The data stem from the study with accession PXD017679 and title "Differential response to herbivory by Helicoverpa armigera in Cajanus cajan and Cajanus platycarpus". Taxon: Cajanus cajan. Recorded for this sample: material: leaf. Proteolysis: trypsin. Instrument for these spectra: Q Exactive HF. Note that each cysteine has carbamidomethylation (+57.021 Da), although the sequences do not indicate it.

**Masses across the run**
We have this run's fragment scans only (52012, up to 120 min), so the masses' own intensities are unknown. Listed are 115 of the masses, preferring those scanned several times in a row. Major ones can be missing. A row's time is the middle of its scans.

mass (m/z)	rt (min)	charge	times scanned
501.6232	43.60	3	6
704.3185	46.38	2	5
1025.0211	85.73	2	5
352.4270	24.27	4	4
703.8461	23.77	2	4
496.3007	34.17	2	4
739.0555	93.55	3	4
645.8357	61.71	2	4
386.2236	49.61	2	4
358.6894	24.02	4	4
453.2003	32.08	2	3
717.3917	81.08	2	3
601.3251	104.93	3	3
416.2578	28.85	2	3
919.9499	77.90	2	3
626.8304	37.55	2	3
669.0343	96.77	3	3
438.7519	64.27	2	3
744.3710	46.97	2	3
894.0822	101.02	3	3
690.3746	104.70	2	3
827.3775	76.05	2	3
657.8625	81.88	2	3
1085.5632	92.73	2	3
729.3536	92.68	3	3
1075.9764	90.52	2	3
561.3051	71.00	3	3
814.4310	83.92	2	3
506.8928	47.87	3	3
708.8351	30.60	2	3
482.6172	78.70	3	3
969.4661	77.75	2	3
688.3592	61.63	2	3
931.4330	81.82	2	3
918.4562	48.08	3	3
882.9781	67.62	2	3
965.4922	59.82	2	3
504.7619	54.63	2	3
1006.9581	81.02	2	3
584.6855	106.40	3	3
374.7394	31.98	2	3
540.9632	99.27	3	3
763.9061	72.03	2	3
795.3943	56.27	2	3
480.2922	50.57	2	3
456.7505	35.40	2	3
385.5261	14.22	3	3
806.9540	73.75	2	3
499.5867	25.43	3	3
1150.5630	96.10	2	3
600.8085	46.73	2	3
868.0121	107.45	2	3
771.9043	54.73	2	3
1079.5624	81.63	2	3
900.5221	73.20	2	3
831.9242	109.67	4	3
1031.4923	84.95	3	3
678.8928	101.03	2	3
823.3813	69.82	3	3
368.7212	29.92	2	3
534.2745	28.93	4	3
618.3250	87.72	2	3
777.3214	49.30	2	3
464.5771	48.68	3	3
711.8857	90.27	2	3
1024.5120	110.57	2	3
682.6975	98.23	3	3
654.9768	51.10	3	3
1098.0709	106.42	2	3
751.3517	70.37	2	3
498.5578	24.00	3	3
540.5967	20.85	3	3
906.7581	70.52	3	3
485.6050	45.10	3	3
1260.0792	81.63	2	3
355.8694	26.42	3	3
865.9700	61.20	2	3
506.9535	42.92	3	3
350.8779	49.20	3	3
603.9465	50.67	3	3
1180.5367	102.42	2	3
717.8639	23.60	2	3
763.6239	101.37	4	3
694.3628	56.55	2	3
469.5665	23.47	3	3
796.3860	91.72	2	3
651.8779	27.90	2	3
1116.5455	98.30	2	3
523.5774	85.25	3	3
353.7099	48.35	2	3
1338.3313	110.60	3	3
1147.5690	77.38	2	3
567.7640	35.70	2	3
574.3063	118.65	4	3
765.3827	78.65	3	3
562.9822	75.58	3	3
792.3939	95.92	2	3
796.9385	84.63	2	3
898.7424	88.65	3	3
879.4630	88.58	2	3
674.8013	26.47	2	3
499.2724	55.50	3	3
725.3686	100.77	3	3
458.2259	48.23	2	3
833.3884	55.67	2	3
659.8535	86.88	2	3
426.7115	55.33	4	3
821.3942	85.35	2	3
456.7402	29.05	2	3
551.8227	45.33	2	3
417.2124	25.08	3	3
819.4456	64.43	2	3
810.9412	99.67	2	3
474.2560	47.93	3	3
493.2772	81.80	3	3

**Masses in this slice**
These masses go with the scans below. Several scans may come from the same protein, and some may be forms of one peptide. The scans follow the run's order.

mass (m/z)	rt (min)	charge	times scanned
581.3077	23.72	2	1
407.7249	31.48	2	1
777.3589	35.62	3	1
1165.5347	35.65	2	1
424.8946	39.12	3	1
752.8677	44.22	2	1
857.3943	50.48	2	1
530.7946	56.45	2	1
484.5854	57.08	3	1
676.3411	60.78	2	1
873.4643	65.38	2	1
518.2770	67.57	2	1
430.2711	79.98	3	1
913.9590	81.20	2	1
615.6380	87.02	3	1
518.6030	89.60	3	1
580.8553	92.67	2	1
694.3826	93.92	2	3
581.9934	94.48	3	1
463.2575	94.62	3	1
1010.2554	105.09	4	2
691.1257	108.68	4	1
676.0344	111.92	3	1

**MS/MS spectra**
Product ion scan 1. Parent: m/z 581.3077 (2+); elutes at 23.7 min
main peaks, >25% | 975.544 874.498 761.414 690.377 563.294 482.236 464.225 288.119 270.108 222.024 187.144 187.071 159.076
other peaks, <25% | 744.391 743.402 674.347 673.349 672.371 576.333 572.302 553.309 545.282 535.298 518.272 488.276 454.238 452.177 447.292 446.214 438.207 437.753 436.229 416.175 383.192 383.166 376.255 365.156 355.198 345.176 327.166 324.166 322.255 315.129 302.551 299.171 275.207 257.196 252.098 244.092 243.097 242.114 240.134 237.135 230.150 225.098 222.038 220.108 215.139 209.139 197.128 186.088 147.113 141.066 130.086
Ranking:
1. DATLANEATKK [99%]
Explained peaks: 130.086 -> y1-NH3, 147.113 -> y1, 159.076 -> a2, 186.088 -> internal AN, 187.071 -> b2, 187.144 -> internal TL-CO, 197.128 -> internal TL-H2O, 215.139 -> internal TL, 230.150 -> internal TK, 244.092 -> internal NE, 257.196 -> y2-H2O, 270.108 -> b3-H2O, 275.207 -> y2, 288.119 -> b3, 299.171 -> internal LAN, 315.129 -> internal ANE, 376.255 -> y3, 383.192 -> b4-H2O, 416.175 -> internal NEAT, 437.753 -> y8 2+, 447.292 -> y4, 488.276 -> y9 2+, 572.302 -> prec-H2O 2+, 576.333 -> y5, 672.371 -> y6-H2O, 673.349 -> y6-NH3, 690.377 -> y6, 743.402 -> y7-H2O, 744.391 -> y7-NH3, 761.414 -> y7, 874.498 -> y8, 975.544 -> y9

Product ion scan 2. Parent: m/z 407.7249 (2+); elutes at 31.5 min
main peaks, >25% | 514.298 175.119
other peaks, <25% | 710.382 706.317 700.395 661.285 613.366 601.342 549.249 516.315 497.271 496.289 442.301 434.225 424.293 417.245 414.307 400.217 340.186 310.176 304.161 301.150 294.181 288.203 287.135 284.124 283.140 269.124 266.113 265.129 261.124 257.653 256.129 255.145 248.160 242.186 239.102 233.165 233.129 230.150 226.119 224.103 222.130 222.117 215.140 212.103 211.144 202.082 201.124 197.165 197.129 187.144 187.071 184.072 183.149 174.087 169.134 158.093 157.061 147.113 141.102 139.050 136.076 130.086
Ranking:
1. NSVPLER [99%]
Explained peaks: 158.093 -> y1-NH3, 169.134 -> internal VP-CO, 174.087 -> a2, 175.119 -> y1, 183.149 -> internal PL-CO, 184.072 -> b2-H2O, 197.129 -> internal VP, 202.082 -> b2, 211.144 -> internal PL, 257.653 -> y4 2+, 283.140 -> b3-H2O, 284.124 -> b3-NH3, 287.135 -> y2-NH3, 301.150 -> b3, 304.161 -> y2, 340.186 -> internal PLE, 400.217 -> y3-NH3, 417.245 -> y3, 496.289 -> y4-H2O, 497.271 -> y4-NH3, 514.298 -> y4, 613.366 -> y5, 700.395 -> y6

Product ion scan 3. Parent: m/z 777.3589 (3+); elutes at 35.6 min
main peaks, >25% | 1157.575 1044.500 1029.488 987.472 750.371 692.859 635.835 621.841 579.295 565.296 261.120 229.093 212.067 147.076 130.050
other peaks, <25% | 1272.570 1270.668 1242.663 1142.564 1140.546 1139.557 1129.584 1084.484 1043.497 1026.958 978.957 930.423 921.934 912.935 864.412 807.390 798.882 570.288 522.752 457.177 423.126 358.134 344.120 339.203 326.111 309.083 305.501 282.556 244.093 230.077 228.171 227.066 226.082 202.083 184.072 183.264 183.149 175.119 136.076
Ranking:
1. KVESEREEGLLNDNNNNNNQ [99%]
Explained peaks: 130.050 -> y1-NH3, 147.076 -> y1, 202.083 -> internal ND-CO, 228.171 -> b2, 229.093 -> internal NN, 230.077 -> internal ND, 244.093 -> y2-NH3, 261.120 -> y2, 339.203 -> b3-H2O, 344.120 -> internal NDN, 358.134 -> y3-NH3, 457.177 -> internal NNNN, 522.752 -> b9 2+, 570.288 -> b10-H2O 2+, 579.295 -> b10 2+, 635.835 -> b11 2+, 692.859 -> b12 2+, 750.371 -> b13 2+, 798.882 -> b14-NH3 2+, 807.390 -> b14 2+, 864.412 -> b15 2+, 987.472 -> b8, 1026.958 -> b18-NH3 2+, 1044.500 -> b9, 1129.584 -> a10, 1139.557 -> b10-H2O, 1140.546 -> b10-NH3, 1157.575 -> b10, 1242.663 -> a11, 1270.668 -> b11

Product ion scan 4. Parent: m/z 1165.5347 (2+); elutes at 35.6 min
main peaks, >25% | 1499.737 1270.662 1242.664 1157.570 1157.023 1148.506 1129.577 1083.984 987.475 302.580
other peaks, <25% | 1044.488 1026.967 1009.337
The same neutral mass as scan 3, in a different charge state and at about the same time. Recurring here: scan 3's b8, b9, b10 and b11.
Ranking:
1. KVESEREEGLLNDNNNNNNQ [90%]
Explained peaks: 987.475 -> b8, 1026.967 -> b18-NH3 2+, 1044.488 -> b9, 1083.984 -> b19-NH3 2+, 1129.577 -> a10, 1157.023 -> prec-NH3 2+, 1157.570 -> b10, 1242.664 -> a11, 1270.662 -> b11, 1499.737 -> b13

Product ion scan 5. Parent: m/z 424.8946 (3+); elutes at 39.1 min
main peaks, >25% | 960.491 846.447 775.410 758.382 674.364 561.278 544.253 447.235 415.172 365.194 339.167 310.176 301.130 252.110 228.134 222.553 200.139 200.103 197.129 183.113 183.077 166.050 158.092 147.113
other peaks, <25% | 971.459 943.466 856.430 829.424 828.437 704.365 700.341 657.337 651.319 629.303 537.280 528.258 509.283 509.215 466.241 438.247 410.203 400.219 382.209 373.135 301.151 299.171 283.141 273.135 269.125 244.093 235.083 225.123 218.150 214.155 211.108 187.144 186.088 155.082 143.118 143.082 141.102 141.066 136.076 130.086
Ranking:
1. AQINATLNHYK [99%]
Explained peaks: 130.086 -> y1-NH3, 136.076 -> imm Y, 147.113 -> y1, 158.092 -> internal NA-CO, 183.077 -> b2-NH3, 186.088 -> internal NA, 200.103 -> b2, 200.139 -> internal IN-CO, 228.134 -> internal IN, 252.110 -> internal NH, 273.135 -> internal HY-CO, 299.171 -> internal INA, 301.130 -> internal HY, 310.176 -> y2, 365.194 -> internal LNH, 400.219 -> internal INAT, 410.203 -> b4-NH3, 415.172 -> internal NHY, 447.235 -> y3, 466.241 -> internal TLNH, 528.258 -> internal LNHY, 544.253 -> y4-NH3, 561.278 -> y4, 657.337 -> y5-NH3, 674.364 -> y5, 758.382 -> y6-NH3, 775.410 -> y6, 828.437 -> y7-H2O, 829.424 -> y7-NH3, 846.447 -> y7, 943.466 -> y8-NH3, 960.491 -> y8

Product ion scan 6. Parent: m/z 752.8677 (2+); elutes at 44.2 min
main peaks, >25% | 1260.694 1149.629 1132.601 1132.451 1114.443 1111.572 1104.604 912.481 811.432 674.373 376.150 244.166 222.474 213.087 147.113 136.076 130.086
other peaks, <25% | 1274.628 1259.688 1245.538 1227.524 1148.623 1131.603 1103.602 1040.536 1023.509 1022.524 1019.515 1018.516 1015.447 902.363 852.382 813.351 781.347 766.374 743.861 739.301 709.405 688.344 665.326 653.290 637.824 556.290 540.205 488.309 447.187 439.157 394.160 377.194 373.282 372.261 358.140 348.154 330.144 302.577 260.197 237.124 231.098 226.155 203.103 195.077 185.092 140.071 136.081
Ranking:
1. ETYAQTHGEDLLK [99%]
Explained peaks: 130.086 -> y1-NH3, 136.076 -> imm Y, 147.113 -> y1, 203.103 -> a2, 213.087 -> b2-H2O, 231.098 -> b2, 260.197 -> y2, 373.282 -> y3, 376.150 -> b3-H2O, 394.160 -> b3, 439.157 -> internal HGED, 447.187 -> b4-H2O, 488.309 -> y4, 556.290 -> y10 2+, 637.824 -> y11 2+, 674.373 -> y6, 688.344 -> y12 2+, 743.861 -> prec-H2O 2+, 811.432 -> y7, 813.351 -> b7-H2O, 912.481 -> y8, 1022.524 -> y9-H2O, 1023.509 -> y9-NH3, 1040.536 -> y9, 1111.572 -> y10, 1114.443 -> b10-H2O, 1132.451 -> b10, 1227.524 -> b11-H2O, 1245.538 -> b11, 1274.628 -> y11
Looks chimeric with: YGRPLLGCTIKPK (2+), giving 244.166 -> y2, 372.261 -> y3, 377.194 -> b3, 1018.516 -> b9, 1131.603 -> b10, 1259.688 -> b11

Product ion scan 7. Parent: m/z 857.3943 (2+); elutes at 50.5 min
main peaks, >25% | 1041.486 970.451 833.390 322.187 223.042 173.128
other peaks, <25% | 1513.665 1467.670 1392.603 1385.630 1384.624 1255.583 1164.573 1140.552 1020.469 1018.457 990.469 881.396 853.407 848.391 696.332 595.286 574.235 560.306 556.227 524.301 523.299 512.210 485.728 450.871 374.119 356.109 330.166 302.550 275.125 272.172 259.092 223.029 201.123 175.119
Ranking:
1. SLEEDVAHHTTGDFR [99%]
Explained peaks: 173.128 -> a2, 175.119 -> y1, 201.123 -> b2, 259.092 -> internal EE, 275.125 -> internal HH, 322.187 -> y2, 330.166 -> b3, 356.109 -> internal EED-H2O, 374.119 -> internal EED, 485.728 -> y8 2+, 556.227 -> b5-H2O, 574.235 -> b5, 595.286 -> y5, 696.332 -> y6, 833.390 -> y7, 848.391 -> prec-H2O 2+, 853.407 -> a8, 881.396 -> b8, 970.451 -> y8, 990.469 -> a9, 1018.457 -> b9, 1041.486 -> y9, 1140.552 -> y10, 1255.583 -> y11, 1384.624 -> y12, 1385.630 -> y12 13C, 1392.603 -> b13, 1513.665 -> y13

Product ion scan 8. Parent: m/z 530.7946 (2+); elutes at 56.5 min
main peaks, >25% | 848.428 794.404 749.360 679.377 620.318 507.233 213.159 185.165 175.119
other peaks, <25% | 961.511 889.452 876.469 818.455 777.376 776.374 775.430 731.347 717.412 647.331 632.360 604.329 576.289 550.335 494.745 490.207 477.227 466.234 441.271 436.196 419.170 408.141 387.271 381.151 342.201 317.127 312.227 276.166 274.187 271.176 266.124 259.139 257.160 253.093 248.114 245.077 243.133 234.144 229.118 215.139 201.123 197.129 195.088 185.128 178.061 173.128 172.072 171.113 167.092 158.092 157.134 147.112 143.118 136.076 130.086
Ranking:
1. VLVEIACTR [99%]
Explained peaks: 157.134 -> internal IA-CO, 158.092 -> y1-NH3, 175.119 -> y1, 185.128 -> internal IA, 185.165 -> a2, 201.123 -> internal VE-CO, 213.159 -> b2, 215.139 -> internal EI-CO, 229.118 -> internal VE, 243.133 -> internal EI, 259.139 -> y2-NH3, 276.166 -> y2, 312.227 -> b3, 342.201 -> internal LVE, 419.170 -> y3-NH3, 436.196 -> y3, 441.271 -> b4, 490.207 -> y4-NH3, 507.233 -> y4, 620.318 -> y5, 731.347 -> y6-H2O, 749.360 -> y6, 848.428 -> y7, 961.511 -> y8

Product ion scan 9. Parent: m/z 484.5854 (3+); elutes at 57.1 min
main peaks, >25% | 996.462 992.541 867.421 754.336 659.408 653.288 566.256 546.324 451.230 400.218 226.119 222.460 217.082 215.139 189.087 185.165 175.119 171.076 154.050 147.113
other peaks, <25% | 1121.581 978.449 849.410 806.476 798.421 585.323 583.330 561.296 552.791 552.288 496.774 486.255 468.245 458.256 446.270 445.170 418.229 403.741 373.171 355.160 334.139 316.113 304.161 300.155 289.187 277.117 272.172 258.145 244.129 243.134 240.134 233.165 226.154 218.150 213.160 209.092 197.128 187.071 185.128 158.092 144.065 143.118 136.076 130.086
Ranking:
1. VLDKELTSDFER [99%]
Explained peaks: 158.092 -> y1-NH3, 175.119 -> y1, 185.165 -> a2, 213.160 -> b2, 226.119 -> y3 2+, 304.161 -> y2, 355.160 -> internal DKE-H2O, 373.171 -> internal DKE, 451.230 -> y3, 486.255 -> internal LDKE, 566.256 -> y4, 585.323 -> b5, 653.288 -> y5, 754.336 -> y6, 849.410 -> y7-H2O, 867.421 -> y7, 978.449 -> y8-H2O, 996.462 -> y8

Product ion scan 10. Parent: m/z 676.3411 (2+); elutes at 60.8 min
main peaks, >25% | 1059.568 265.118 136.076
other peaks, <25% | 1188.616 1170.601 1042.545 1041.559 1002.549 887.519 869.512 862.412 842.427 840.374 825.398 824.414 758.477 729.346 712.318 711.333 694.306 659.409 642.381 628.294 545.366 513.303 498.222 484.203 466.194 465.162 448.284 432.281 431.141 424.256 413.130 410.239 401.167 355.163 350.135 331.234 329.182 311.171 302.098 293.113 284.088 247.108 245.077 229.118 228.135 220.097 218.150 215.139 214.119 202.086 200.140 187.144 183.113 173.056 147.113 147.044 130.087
Ranking:
1. YEGDEVNLTLAK [99%]
Explained peaks: 130.087 -> y1-NH3, 136.076 -> imm Y, 147.113 -> y1, 173.056 -> internal GD, 187.144 -> internal LT-CO, 200.140 -> y2-H2O, 214.119 -> internal VN, 215.139 -> internal LT, 218.150 -> y2, 228.135 -> internal NL, 229.118 -> internal EV, 245.077 -> internal DE, 265.118 -> a2, 284.088 -> internal EGD-H2O, 293.113 -> b2, 302.098 -> internal EGD, 311.171 -> internal NLT-H2O, 329.182 -> internal NLT, 331.234 -> y3, 350.135 -> b3, 401.167 -> internal GDEV, 431.141 -> internal EGDE, 432.281 -> y4, 465.162 -> b4, 545.366 -> y5, 642.381 -> y6-NH3, 659.409 -> y6, 758.477 -> y7, 869.512 -> y8-H2O, 887.519 -> y8, 1002.549 -> y9, 1041.559 -> y10-H2O, 1042.545 -> y10-NH3, 1059.568 -> y10, 1170.601 -> y11-H2O, 1188.616 -> y11

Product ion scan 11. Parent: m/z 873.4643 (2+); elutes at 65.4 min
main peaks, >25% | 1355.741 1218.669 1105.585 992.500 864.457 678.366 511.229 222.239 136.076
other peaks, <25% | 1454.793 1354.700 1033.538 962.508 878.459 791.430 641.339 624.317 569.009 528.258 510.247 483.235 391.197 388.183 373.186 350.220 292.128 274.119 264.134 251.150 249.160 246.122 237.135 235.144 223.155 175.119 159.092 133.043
Ranking:
1. QYVHLLNSTLTATER [99%]
Explained peaks: 136.076 -> imm Y, 175.119 -> y1, 223.155 -> internal HL-CO, 237.135 -> internal VH, 251.150 -> internal HL, 264.134 -> a2, 274.119 -> b2-H2O, 292.128 -> b2, 350.220 -> internal VHL, 373.186 -> b3-H2O, 388.183 -> y3-NH3, 391.197 -> b3, 510.247 -> b4-H2O, 511.229 -> b4-NH3, 528.258 -> b4, 624.317 -> b5-NH3, 641.339 -> b5, 678.366 -> y12 2+, 791.430 -> y7, 864.457 -> prec-H2O 2+, 878.459 -> y8, 992.500 -> y9, 1105.585 -> y10, 1218.669 -> y11, 1355.741 -> y12, 1454.793 -> y13

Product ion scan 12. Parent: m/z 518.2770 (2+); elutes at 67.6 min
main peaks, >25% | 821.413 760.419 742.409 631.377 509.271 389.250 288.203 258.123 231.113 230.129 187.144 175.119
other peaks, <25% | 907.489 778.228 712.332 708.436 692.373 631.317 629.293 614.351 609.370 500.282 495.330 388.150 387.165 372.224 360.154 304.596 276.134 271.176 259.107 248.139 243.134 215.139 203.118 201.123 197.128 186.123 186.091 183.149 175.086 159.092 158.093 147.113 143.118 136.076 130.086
Ranking:
1. QFELETLR [99%]
Explained peaks: 158.093 -> y1-NH3, 175.119 -> y1, 187.144 -> internal TL-CO, 197.128 -> internal TL-H2O, 215.139 -> internal TL, 243.134 -> internal EL, 248.139 -> a2, 258.123 -> b2-H2O, 259.107 -> b2-NH3, 271.176 -> y2-NH3, 276.134 -> b2, 288.203 -> y2, 372.224 -> y3-NH3, 387.165 -> b3-H2O, 388.150 -> b3-NH3, 389.250 -> y3, 500.282 -> y4-H2O, 509.271 -> prec-H2O 2+, 614.351 -> y5-NH3, 629.293 -> b5-H2O, 631.377 -> y5, 742.409 -> y6-H2O, 760.419 -> y6, 907.489 -> y7

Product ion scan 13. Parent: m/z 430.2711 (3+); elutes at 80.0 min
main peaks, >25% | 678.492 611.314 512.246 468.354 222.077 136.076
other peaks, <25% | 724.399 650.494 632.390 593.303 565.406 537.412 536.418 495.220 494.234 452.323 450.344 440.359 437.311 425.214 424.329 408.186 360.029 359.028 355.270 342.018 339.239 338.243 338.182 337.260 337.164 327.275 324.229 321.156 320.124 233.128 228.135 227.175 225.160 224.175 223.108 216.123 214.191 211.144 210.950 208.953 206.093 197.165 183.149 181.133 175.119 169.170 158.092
Ranking:
1. KLLLPLVSSYR [99%]
Explained peaks: 136.076 -> imm Y, 158.092 -> y1-NH3, 175.119 -> y1, 183.149 -> internal LP-CO, 211.144 -> internal LP, 214.191 -> a2, 224.175 -> b2-H2O, 225.160 -> b2-NH3, 227.175 -> internal LL, 321.156 -> y2-NH3, 324.229 -> internal LLP, 327.275 -> a3, 337.260 -> b3-H2O, 338.182 -> y2, 338.243 -> b3-NH3, 355.270 -> b3, 408.186 -> y3-NH3, 425.214 -> y3, 437.311 -> internal LLLP, 440.359 -> a4, 450.344 -> b4-H2O, 468.354 -> b4, 494.234 -> y4-H2O, 495.220 -> y4-NH3, 512.246 -> y4, 537.412 -> a5, 565.406 -> b5, 593.303 -> y5-H2O, 611.314 -> y5, 650.494 -> a6, 678.492 -> b6, 724.399 -> y6

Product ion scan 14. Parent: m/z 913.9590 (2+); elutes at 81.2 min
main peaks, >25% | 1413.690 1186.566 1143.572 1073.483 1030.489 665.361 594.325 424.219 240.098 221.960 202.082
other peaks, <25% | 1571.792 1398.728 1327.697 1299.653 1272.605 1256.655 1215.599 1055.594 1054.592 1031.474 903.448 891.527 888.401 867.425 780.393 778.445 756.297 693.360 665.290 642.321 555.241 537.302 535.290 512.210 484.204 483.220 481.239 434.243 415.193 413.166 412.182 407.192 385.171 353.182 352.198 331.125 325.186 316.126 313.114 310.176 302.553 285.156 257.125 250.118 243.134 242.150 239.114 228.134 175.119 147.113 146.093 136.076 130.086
Ranking:
1. QQLENCYLLAGINYK [99%]
Explained peaks: 130.086 -> y1-NH3, 136.076 -> imm Y, 147.113 -> y1, 239.114 -> b2-H2O, 240.098 -> b2-NH3, 242.150 -> internal LAG, 257.125 -> b2, 285.156 -> internal GIN, 310.176 -> y2, 352.198 -> b3-H2O, 353.182 -> b3-NH3, 407.192 -> y3-NH3, 424.219 -> y3, 481.239 -> b4-H2O, 537.302 -> y4, 594.325 -> y5, 665.361 -> y6, 756.297 -> b6-NH3, 778.445 -> y7, 891.527 -> y8, 1054.592 -> y9, 1055.594 -> y9 13C, 1272.605 -> b11-H2O
Looks chimeric with: SNNVNIIGQNFMTGYR (2+), giving 175.119 -> y1, 202.082 -> b2, 316.126 -> b3, 415.193 -> b4, 642.321 -> b6, 888.401 -> y7, 1073.483 -> y9, 1186.566 -> y10, 1299.653 -> y11, 1413.690 -> y12

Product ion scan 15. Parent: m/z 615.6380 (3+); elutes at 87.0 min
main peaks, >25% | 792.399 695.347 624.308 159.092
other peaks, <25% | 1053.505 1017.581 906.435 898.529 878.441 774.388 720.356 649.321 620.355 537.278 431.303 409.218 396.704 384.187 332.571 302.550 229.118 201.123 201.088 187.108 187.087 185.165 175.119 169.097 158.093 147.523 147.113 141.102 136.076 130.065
Ranking:
1. KYDLEAWFPASQAYR [99%]
Explained peaks: 136.076 -> imm Y, 141.102 -> internal PA-CO, 158.093 -> y1-NH3, 159.092 -> imm W, 169.097 -> internal PA, 175.119 -> y1, 201.088 -> internal EA, 201.123 -> internal DL-CO, 229.118 -> internal DL, 384.187 -> internal PASQ, 396.704 -> y7 2+, 409.218 -> y3, 537.278 -> y4, 624.308 -> y5, 649.321 -> b5, 695.347 -> y6, 720.356 -> b6, 774.388 -> y7-H2O, 792.399 -> y7, 878.441 -> a7, 906.435 -> b7, 1053.505 -> b8

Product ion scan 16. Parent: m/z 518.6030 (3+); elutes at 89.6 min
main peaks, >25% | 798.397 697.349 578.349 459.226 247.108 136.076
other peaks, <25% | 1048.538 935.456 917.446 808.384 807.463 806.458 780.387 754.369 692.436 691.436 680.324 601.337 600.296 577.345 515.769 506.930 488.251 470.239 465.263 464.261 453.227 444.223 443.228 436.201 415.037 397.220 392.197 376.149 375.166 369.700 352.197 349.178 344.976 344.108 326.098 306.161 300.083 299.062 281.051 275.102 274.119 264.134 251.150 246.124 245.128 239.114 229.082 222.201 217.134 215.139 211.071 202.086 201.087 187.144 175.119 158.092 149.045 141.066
Ranking:
1. QYTLLHTPFFMR [99%]
Explained peaks: 136.076 -> imm Y, 158.092 -> y1-NH3, 175.119 -> y1, 187.144 -> internal TL-CO, 215.139 -> internal TL, 217.134 -> internal PF-CO, 239.114 -> internal HT, 245.128 -> internal PF, 251.150 -> internal LH, 264.134 -> a2, 274.119 -> b2-H2O, 275.102 -> b2-NH3, 306.161 -> y2, 349.178 -> y5 2+, 352.197 -> internal LHT, 369.700 -> b6-H2O 2+, 375.166 -> b3-H2O, 376.149 -> b3-NH3, 392.197 -> internal PFF, 436.201 -> y3-NH3, 453.227 -> y3, 459.226 -> y7-H2O 2+, 488.251 -> b4-H2O, 515.769 -> y8-H2O 2+, 600.296 -> y4, 601.337 -> b5-H2O, 680.324 -> y5-NH3, 697.349 -> y5, 780.387 -> y6-H2O, 798.397 -> y6, 917.446 -> y7-H2O, 935.456 -> y7, 1048.538 -> y8

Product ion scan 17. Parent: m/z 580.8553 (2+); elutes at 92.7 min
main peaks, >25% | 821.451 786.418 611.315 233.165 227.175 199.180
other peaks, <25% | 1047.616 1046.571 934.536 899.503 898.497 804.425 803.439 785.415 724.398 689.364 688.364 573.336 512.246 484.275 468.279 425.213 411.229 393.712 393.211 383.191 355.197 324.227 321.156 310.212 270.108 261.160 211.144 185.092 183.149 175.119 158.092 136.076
Relative to scan 13, this peptide measures about 128.10 Da lighter. Recurring here: scan 13's y1, y3, y4, y5 and y6. Shifted by that mass: that scan's b3 to 227.175 (b2 here).
Ranking:
1. LLLPLVSSYR [99%]
Explained peaks: 136.076 -> imm Y, 158.092 -> y1-NH3, 175.119 -> y1, 183.149 -> internal LP-CO, 199.180 -> a2, 211.144 -> internal LP, 227.175 -> b2, 310.212 -> internal PLV, 321.156 -> y2-NH3, 324.227 -> internal LLP, 411.229 -> y7 2+, 425.213 -> y3, 484.275 -> internal PLVSS, 512.246 -> y4, 611.315 -> y5, 724.398 -> y6, 803.439 -> y7-H2O, 804.425 -> y7-NH3, 821.451 -> y7, 934.536 -> y8, 1047.616 -> y9
Looks chimeric with: IFLPDGLLDR (2+), giving 261.160 -> b2, 573.336 -> y5, 688.364 -> y6, 785.415 -> y7, 898.497 -> y8

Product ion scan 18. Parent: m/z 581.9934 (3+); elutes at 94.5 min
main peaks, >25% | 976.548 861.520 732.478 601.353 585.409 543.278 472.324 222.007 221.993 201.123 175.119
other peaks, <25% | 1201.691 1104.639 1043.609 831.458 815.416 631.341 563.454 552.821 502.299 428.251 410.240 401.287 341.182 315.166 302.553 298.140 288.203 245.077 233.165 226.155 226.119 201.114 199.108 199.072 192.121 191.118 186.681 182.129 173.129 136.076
Ranking:
1. DLKADPKDEFLALLR [99%]
Explained peaks: 175.119 -> y1, 201.123 -> a2, 226.155 -> internal PK, 245.077 -> internal DE, 288.203 -> y2, 315.166 -> internal KAD, 341.182 -> internal DPK, 401.287 -> y3, 410.240 -> b4-H2O, 428.251 -> b4, 472.324 -> y4, 543.278 -> b5, 552.821 -> y9 2+, 585.409 -> y5, 601.353 -> y10 2+, 732.478 -> y6, 861.520 -> y7, 976.548 -> y8, 1104.639 -> y9, 1201.691 -> y10

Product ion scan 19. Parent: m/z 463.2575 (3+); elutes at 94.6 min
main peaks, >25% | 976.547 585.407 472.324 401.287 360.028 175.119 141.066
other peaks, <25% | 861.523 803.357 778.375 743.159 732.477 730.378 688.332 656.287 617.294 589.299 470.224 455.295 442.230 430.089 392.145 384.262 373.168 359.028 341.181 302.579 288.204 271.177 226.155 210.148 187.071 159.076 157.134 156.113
Compared with scan 18, this peptide measures about 356.21 Da lighter. Shared peaks include scan 18's y1, y2, y3, y4, y5, y6, y7 and y8. Moved by the same mass: scan 18's b5 to 187.071 (b2 here).
Ranking:
1. ADPKDEFLALLR [99%]
Explained peaks: 159.076 -> a2, 175.119 -> y1, 187.071 -> b2, 226.155 -> internal PK, 271.177 -> y2-NH3, 288.204 -> y2, 341.181 -> internal DPK, 384.262 -> y3-NH3, 392.145 -> internal DEF, 401.287 -> y3, 455.295 -> y4-NH3, 470.224 -> internal PKDE, 472.324 -> y4, 585.407 -> y5, 617.294 -> internal PKDEF, 656.287 -> b6, 730.378 -> internal PKDEFL, 732.477 -> y6, 803.357 -> b7, 861.523 -> y7, 976.547 -> y8

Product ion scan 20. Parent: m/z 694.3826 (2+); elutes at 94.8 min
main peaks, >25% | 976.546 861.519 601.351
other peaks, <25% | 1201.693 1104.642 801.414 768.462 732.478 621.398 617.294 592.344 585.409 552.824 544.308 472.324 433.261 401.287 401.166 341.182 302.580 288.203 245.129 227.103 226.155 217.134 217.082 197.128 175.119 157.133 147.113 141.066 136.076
Same neutral mass as scan 19, at another charge and at about the same time. Shared peaks include that scan's y1, y2, y3, y4, y5, y6, y7 and y8.
Ranking:
1. ADPKDEFLALLR [99%]
Explained peaks: 175.119 -> y1, 226.155 -> internal PK, 288.203 -> y2, 341.182 -> internal DPK, 401.287 -> y3, 472.324 -> y4, 544.308 -> y9-NH3 2+, 552.824 -> y9 2+, 585.409 -> y5, 592.344 -> y10-H2O 2+, 601.351 -> y10 2+, 617.294 -> internal PKDEF, 732.478 -> y6, 861.519 -> y7, 976.546 -> y8, 1104.642 -> y9, 1201.693 -> y10

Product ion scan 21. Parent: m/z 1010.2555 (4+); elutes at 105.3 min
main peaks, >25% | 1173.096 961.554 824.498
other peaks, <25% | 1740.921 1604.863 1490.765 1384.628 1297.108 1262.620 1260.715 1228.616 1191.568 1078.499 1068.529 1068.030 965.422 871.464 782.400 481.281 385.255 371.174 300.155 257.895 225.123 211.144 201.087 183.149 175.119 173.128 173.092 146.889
Ranking:
1. VTGEGDDKYLIATAEQPLCAYHLDDWIHPTQLPLR as its M+2 isotope [90%]
Explained peaks: 173.092 -> internal AT, 173.128 -> a2, 175.119 -> y1, 183.149 -> internal PL-CO, 201.087 -> internal AE, 211.144 -> internal PL, 371.174 -> internal PLC, 385.255 -> y3, 481.281 -> y8 2+, 782.400 -> y19 3+, 824.498 -> y7, 961.554 -> y8, 965.422 -> b9, 1068.030 -> y17 2+, 1068.529 -> y17 2+ 13C, 1078.499 -> b10, 1173.096 -> y19 2+, 1228.616 -> y20-NH3 2+, 1260.715 -> y10, 1262.620 -> b12, 1490.765 -> y12, 1740.921 -> y14

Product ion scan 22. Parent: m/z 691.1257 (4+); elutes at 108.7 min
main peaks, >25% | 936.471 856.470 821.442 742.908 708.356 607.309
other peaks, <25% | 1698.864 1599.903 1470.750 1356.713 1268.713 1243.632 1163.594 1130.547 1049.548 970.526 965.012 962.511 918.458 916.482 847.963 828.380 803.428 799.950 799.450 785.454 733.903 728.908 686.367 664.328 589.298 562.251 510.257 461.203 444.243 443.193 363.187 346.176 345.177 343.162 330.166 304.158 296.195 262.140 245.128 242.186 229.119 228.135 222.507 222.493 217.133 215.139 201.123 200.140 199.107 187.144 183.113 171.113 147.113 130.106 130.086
Ranking: unassigned

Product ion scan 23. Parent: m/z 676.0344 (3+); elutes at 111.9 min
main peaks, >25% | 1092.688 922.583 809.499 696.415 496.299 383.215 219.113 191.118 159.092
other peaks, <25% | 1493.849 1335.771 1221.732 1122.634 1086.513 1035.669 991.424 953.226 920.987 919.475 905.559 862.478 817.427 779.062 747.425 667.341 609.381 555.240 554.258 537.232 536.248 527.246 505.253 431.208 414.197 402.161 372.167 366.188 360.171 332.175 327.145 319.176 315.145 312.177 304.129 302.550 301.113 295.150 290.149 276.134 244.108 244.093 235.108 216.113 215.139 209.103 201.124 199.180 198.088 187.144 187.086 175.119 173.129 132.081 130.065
Ranking:
1. AFAGWGTNEGLIISILAHR [99%]
Explained peaks: 159.092 -> imm W, 173.129 -> internal IS-CO, 175.119 -> y1, 191.118 -> a2, 201.124 -> internal IS, 209.103 -> internal AH, 216.113 -> internal GW-CO, 219.113 -> b2, 244.093 -> internal NE, 244.108 -> internal GW, 276.134 -> internal FAG, 290.149 -> b3, 295.150 -> y2-NH3, 301.113 -> internal NEG, 312.177 -> y2, 315.145 -> internal AGW, 366.188 -> y3-NH3, 372.167 -> internal AGWG, 383.215 -> y3, 402.161 -> internal GTNE, 414.197 -> internal NEGL, 496.299 -> y4, 609.381 -> y5, 696.415 -> y6, 747.425 -> y14 2+, 809.499 -> y7, 905.559 -> y8-NH3, 922.583 -> y8, 991.424 -> b10, 1035.669 -> y9, 1092.688 -> y10, 1221.732 -> y11, 1335.771 -> y12, 1493.849 -> y14

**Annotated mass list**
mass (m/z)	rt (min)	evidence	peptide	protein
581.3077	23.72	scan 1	DATLANEATKK	Annexin (A0A151TZU4)
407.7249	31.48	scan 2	NSVPLER	Annexin (A0A151TZU4)
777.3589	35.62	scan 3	KVESEREEGLLNDNNNNNNQ	Protein RETICULATA-RELATED 3, chloroplastic (A0A151R9A6)
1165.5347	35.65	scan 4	KVESEREEGLLNDNNNNNNQ	Protein RETICULATA-RELATED 3, chloroplastic (A0A151R9A6)
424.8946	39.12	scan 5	AQINATLNHYK	Annexin (A0A151TZU4)
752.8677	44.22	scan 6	ETYAQTHGEDLLK	Annexin (A0A151TZU4)
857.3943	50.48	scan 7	SLEEDVAHHTTGDFR	Annexin (A0A151TZU4)
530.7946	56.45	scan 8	VLVEIACTR	Annexin (A0A151TZU4)
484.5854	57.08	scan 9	VLDKELTSDFER	Annexin (A0A151TZU4)
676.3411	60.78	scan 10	YEGDEVNLTLAK	Annexin (A0A151TZU4)
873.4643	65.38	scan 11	QYVHLLNSTLTATER	serine--tRNA ligase (A0A151U4W3)
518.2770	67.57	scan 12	QFELETLR	serine--tRNA ligase (A0A151U4W3)
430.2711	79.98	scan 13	KLLLPLVSSYR	Annexin (A0A151TZU4)
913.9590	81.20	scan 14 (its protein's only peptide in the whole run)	QQLENCYLLAGINYK	50S ribosomal protein L10 (A0A151UGE3) (rests on one peptide)
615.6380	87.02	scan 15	KYDLEAWFPASQAYR	serine--tRNA ligase (A0A151U4W3)
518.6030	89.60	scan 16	QYTLLHTPFFMR	serine--tRNA ligase (A0A151U4W3)
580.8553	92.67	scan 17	LLLPLVSSYR	Annexin (A0A151TZU4)
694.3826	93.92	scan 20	ADPKDEFLALLR	Annexin (A0A151TZU4)
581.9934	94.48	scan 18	DLKADPKDEFLALLR	Annexin (A0A151TZU4)
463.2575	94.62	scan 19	ADPKDEFLALLR	Annexin (A0A151TZU4)
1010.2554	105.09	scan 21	VTGEGDDKYLIATAEQPLCAYHLDDWIHPTQLPLR as its M+2 isotope	serine--tRNA ligase (A0A151U4W3)
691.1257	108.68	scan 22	unlabelled	-
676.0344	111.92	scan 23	AFAGWGTNEGLIISILAHR	Annexin (A0A151TZU4)

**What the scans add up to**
- Scans 1, 2, 5, 6, 7, 8, 9, 10, 13, 17, 18, 19, 20 and 23: 13 peptides of Annexin (KK1_005152, A0A151TZU4). These scans cover residues 23-41, 51-75, 88-98, 105-113, 132-169, 199-209, 219-233 and 287-293 of its 316 residues.
- Scans 11, 12, 15, 16 and 21: 5 peptides of serine--tRNA ligase (KK1_007018, A0A151U4W3). These scans cover residues 46-53, 192-203, 223-257, 340-354 and 385-399 of its 447 residues.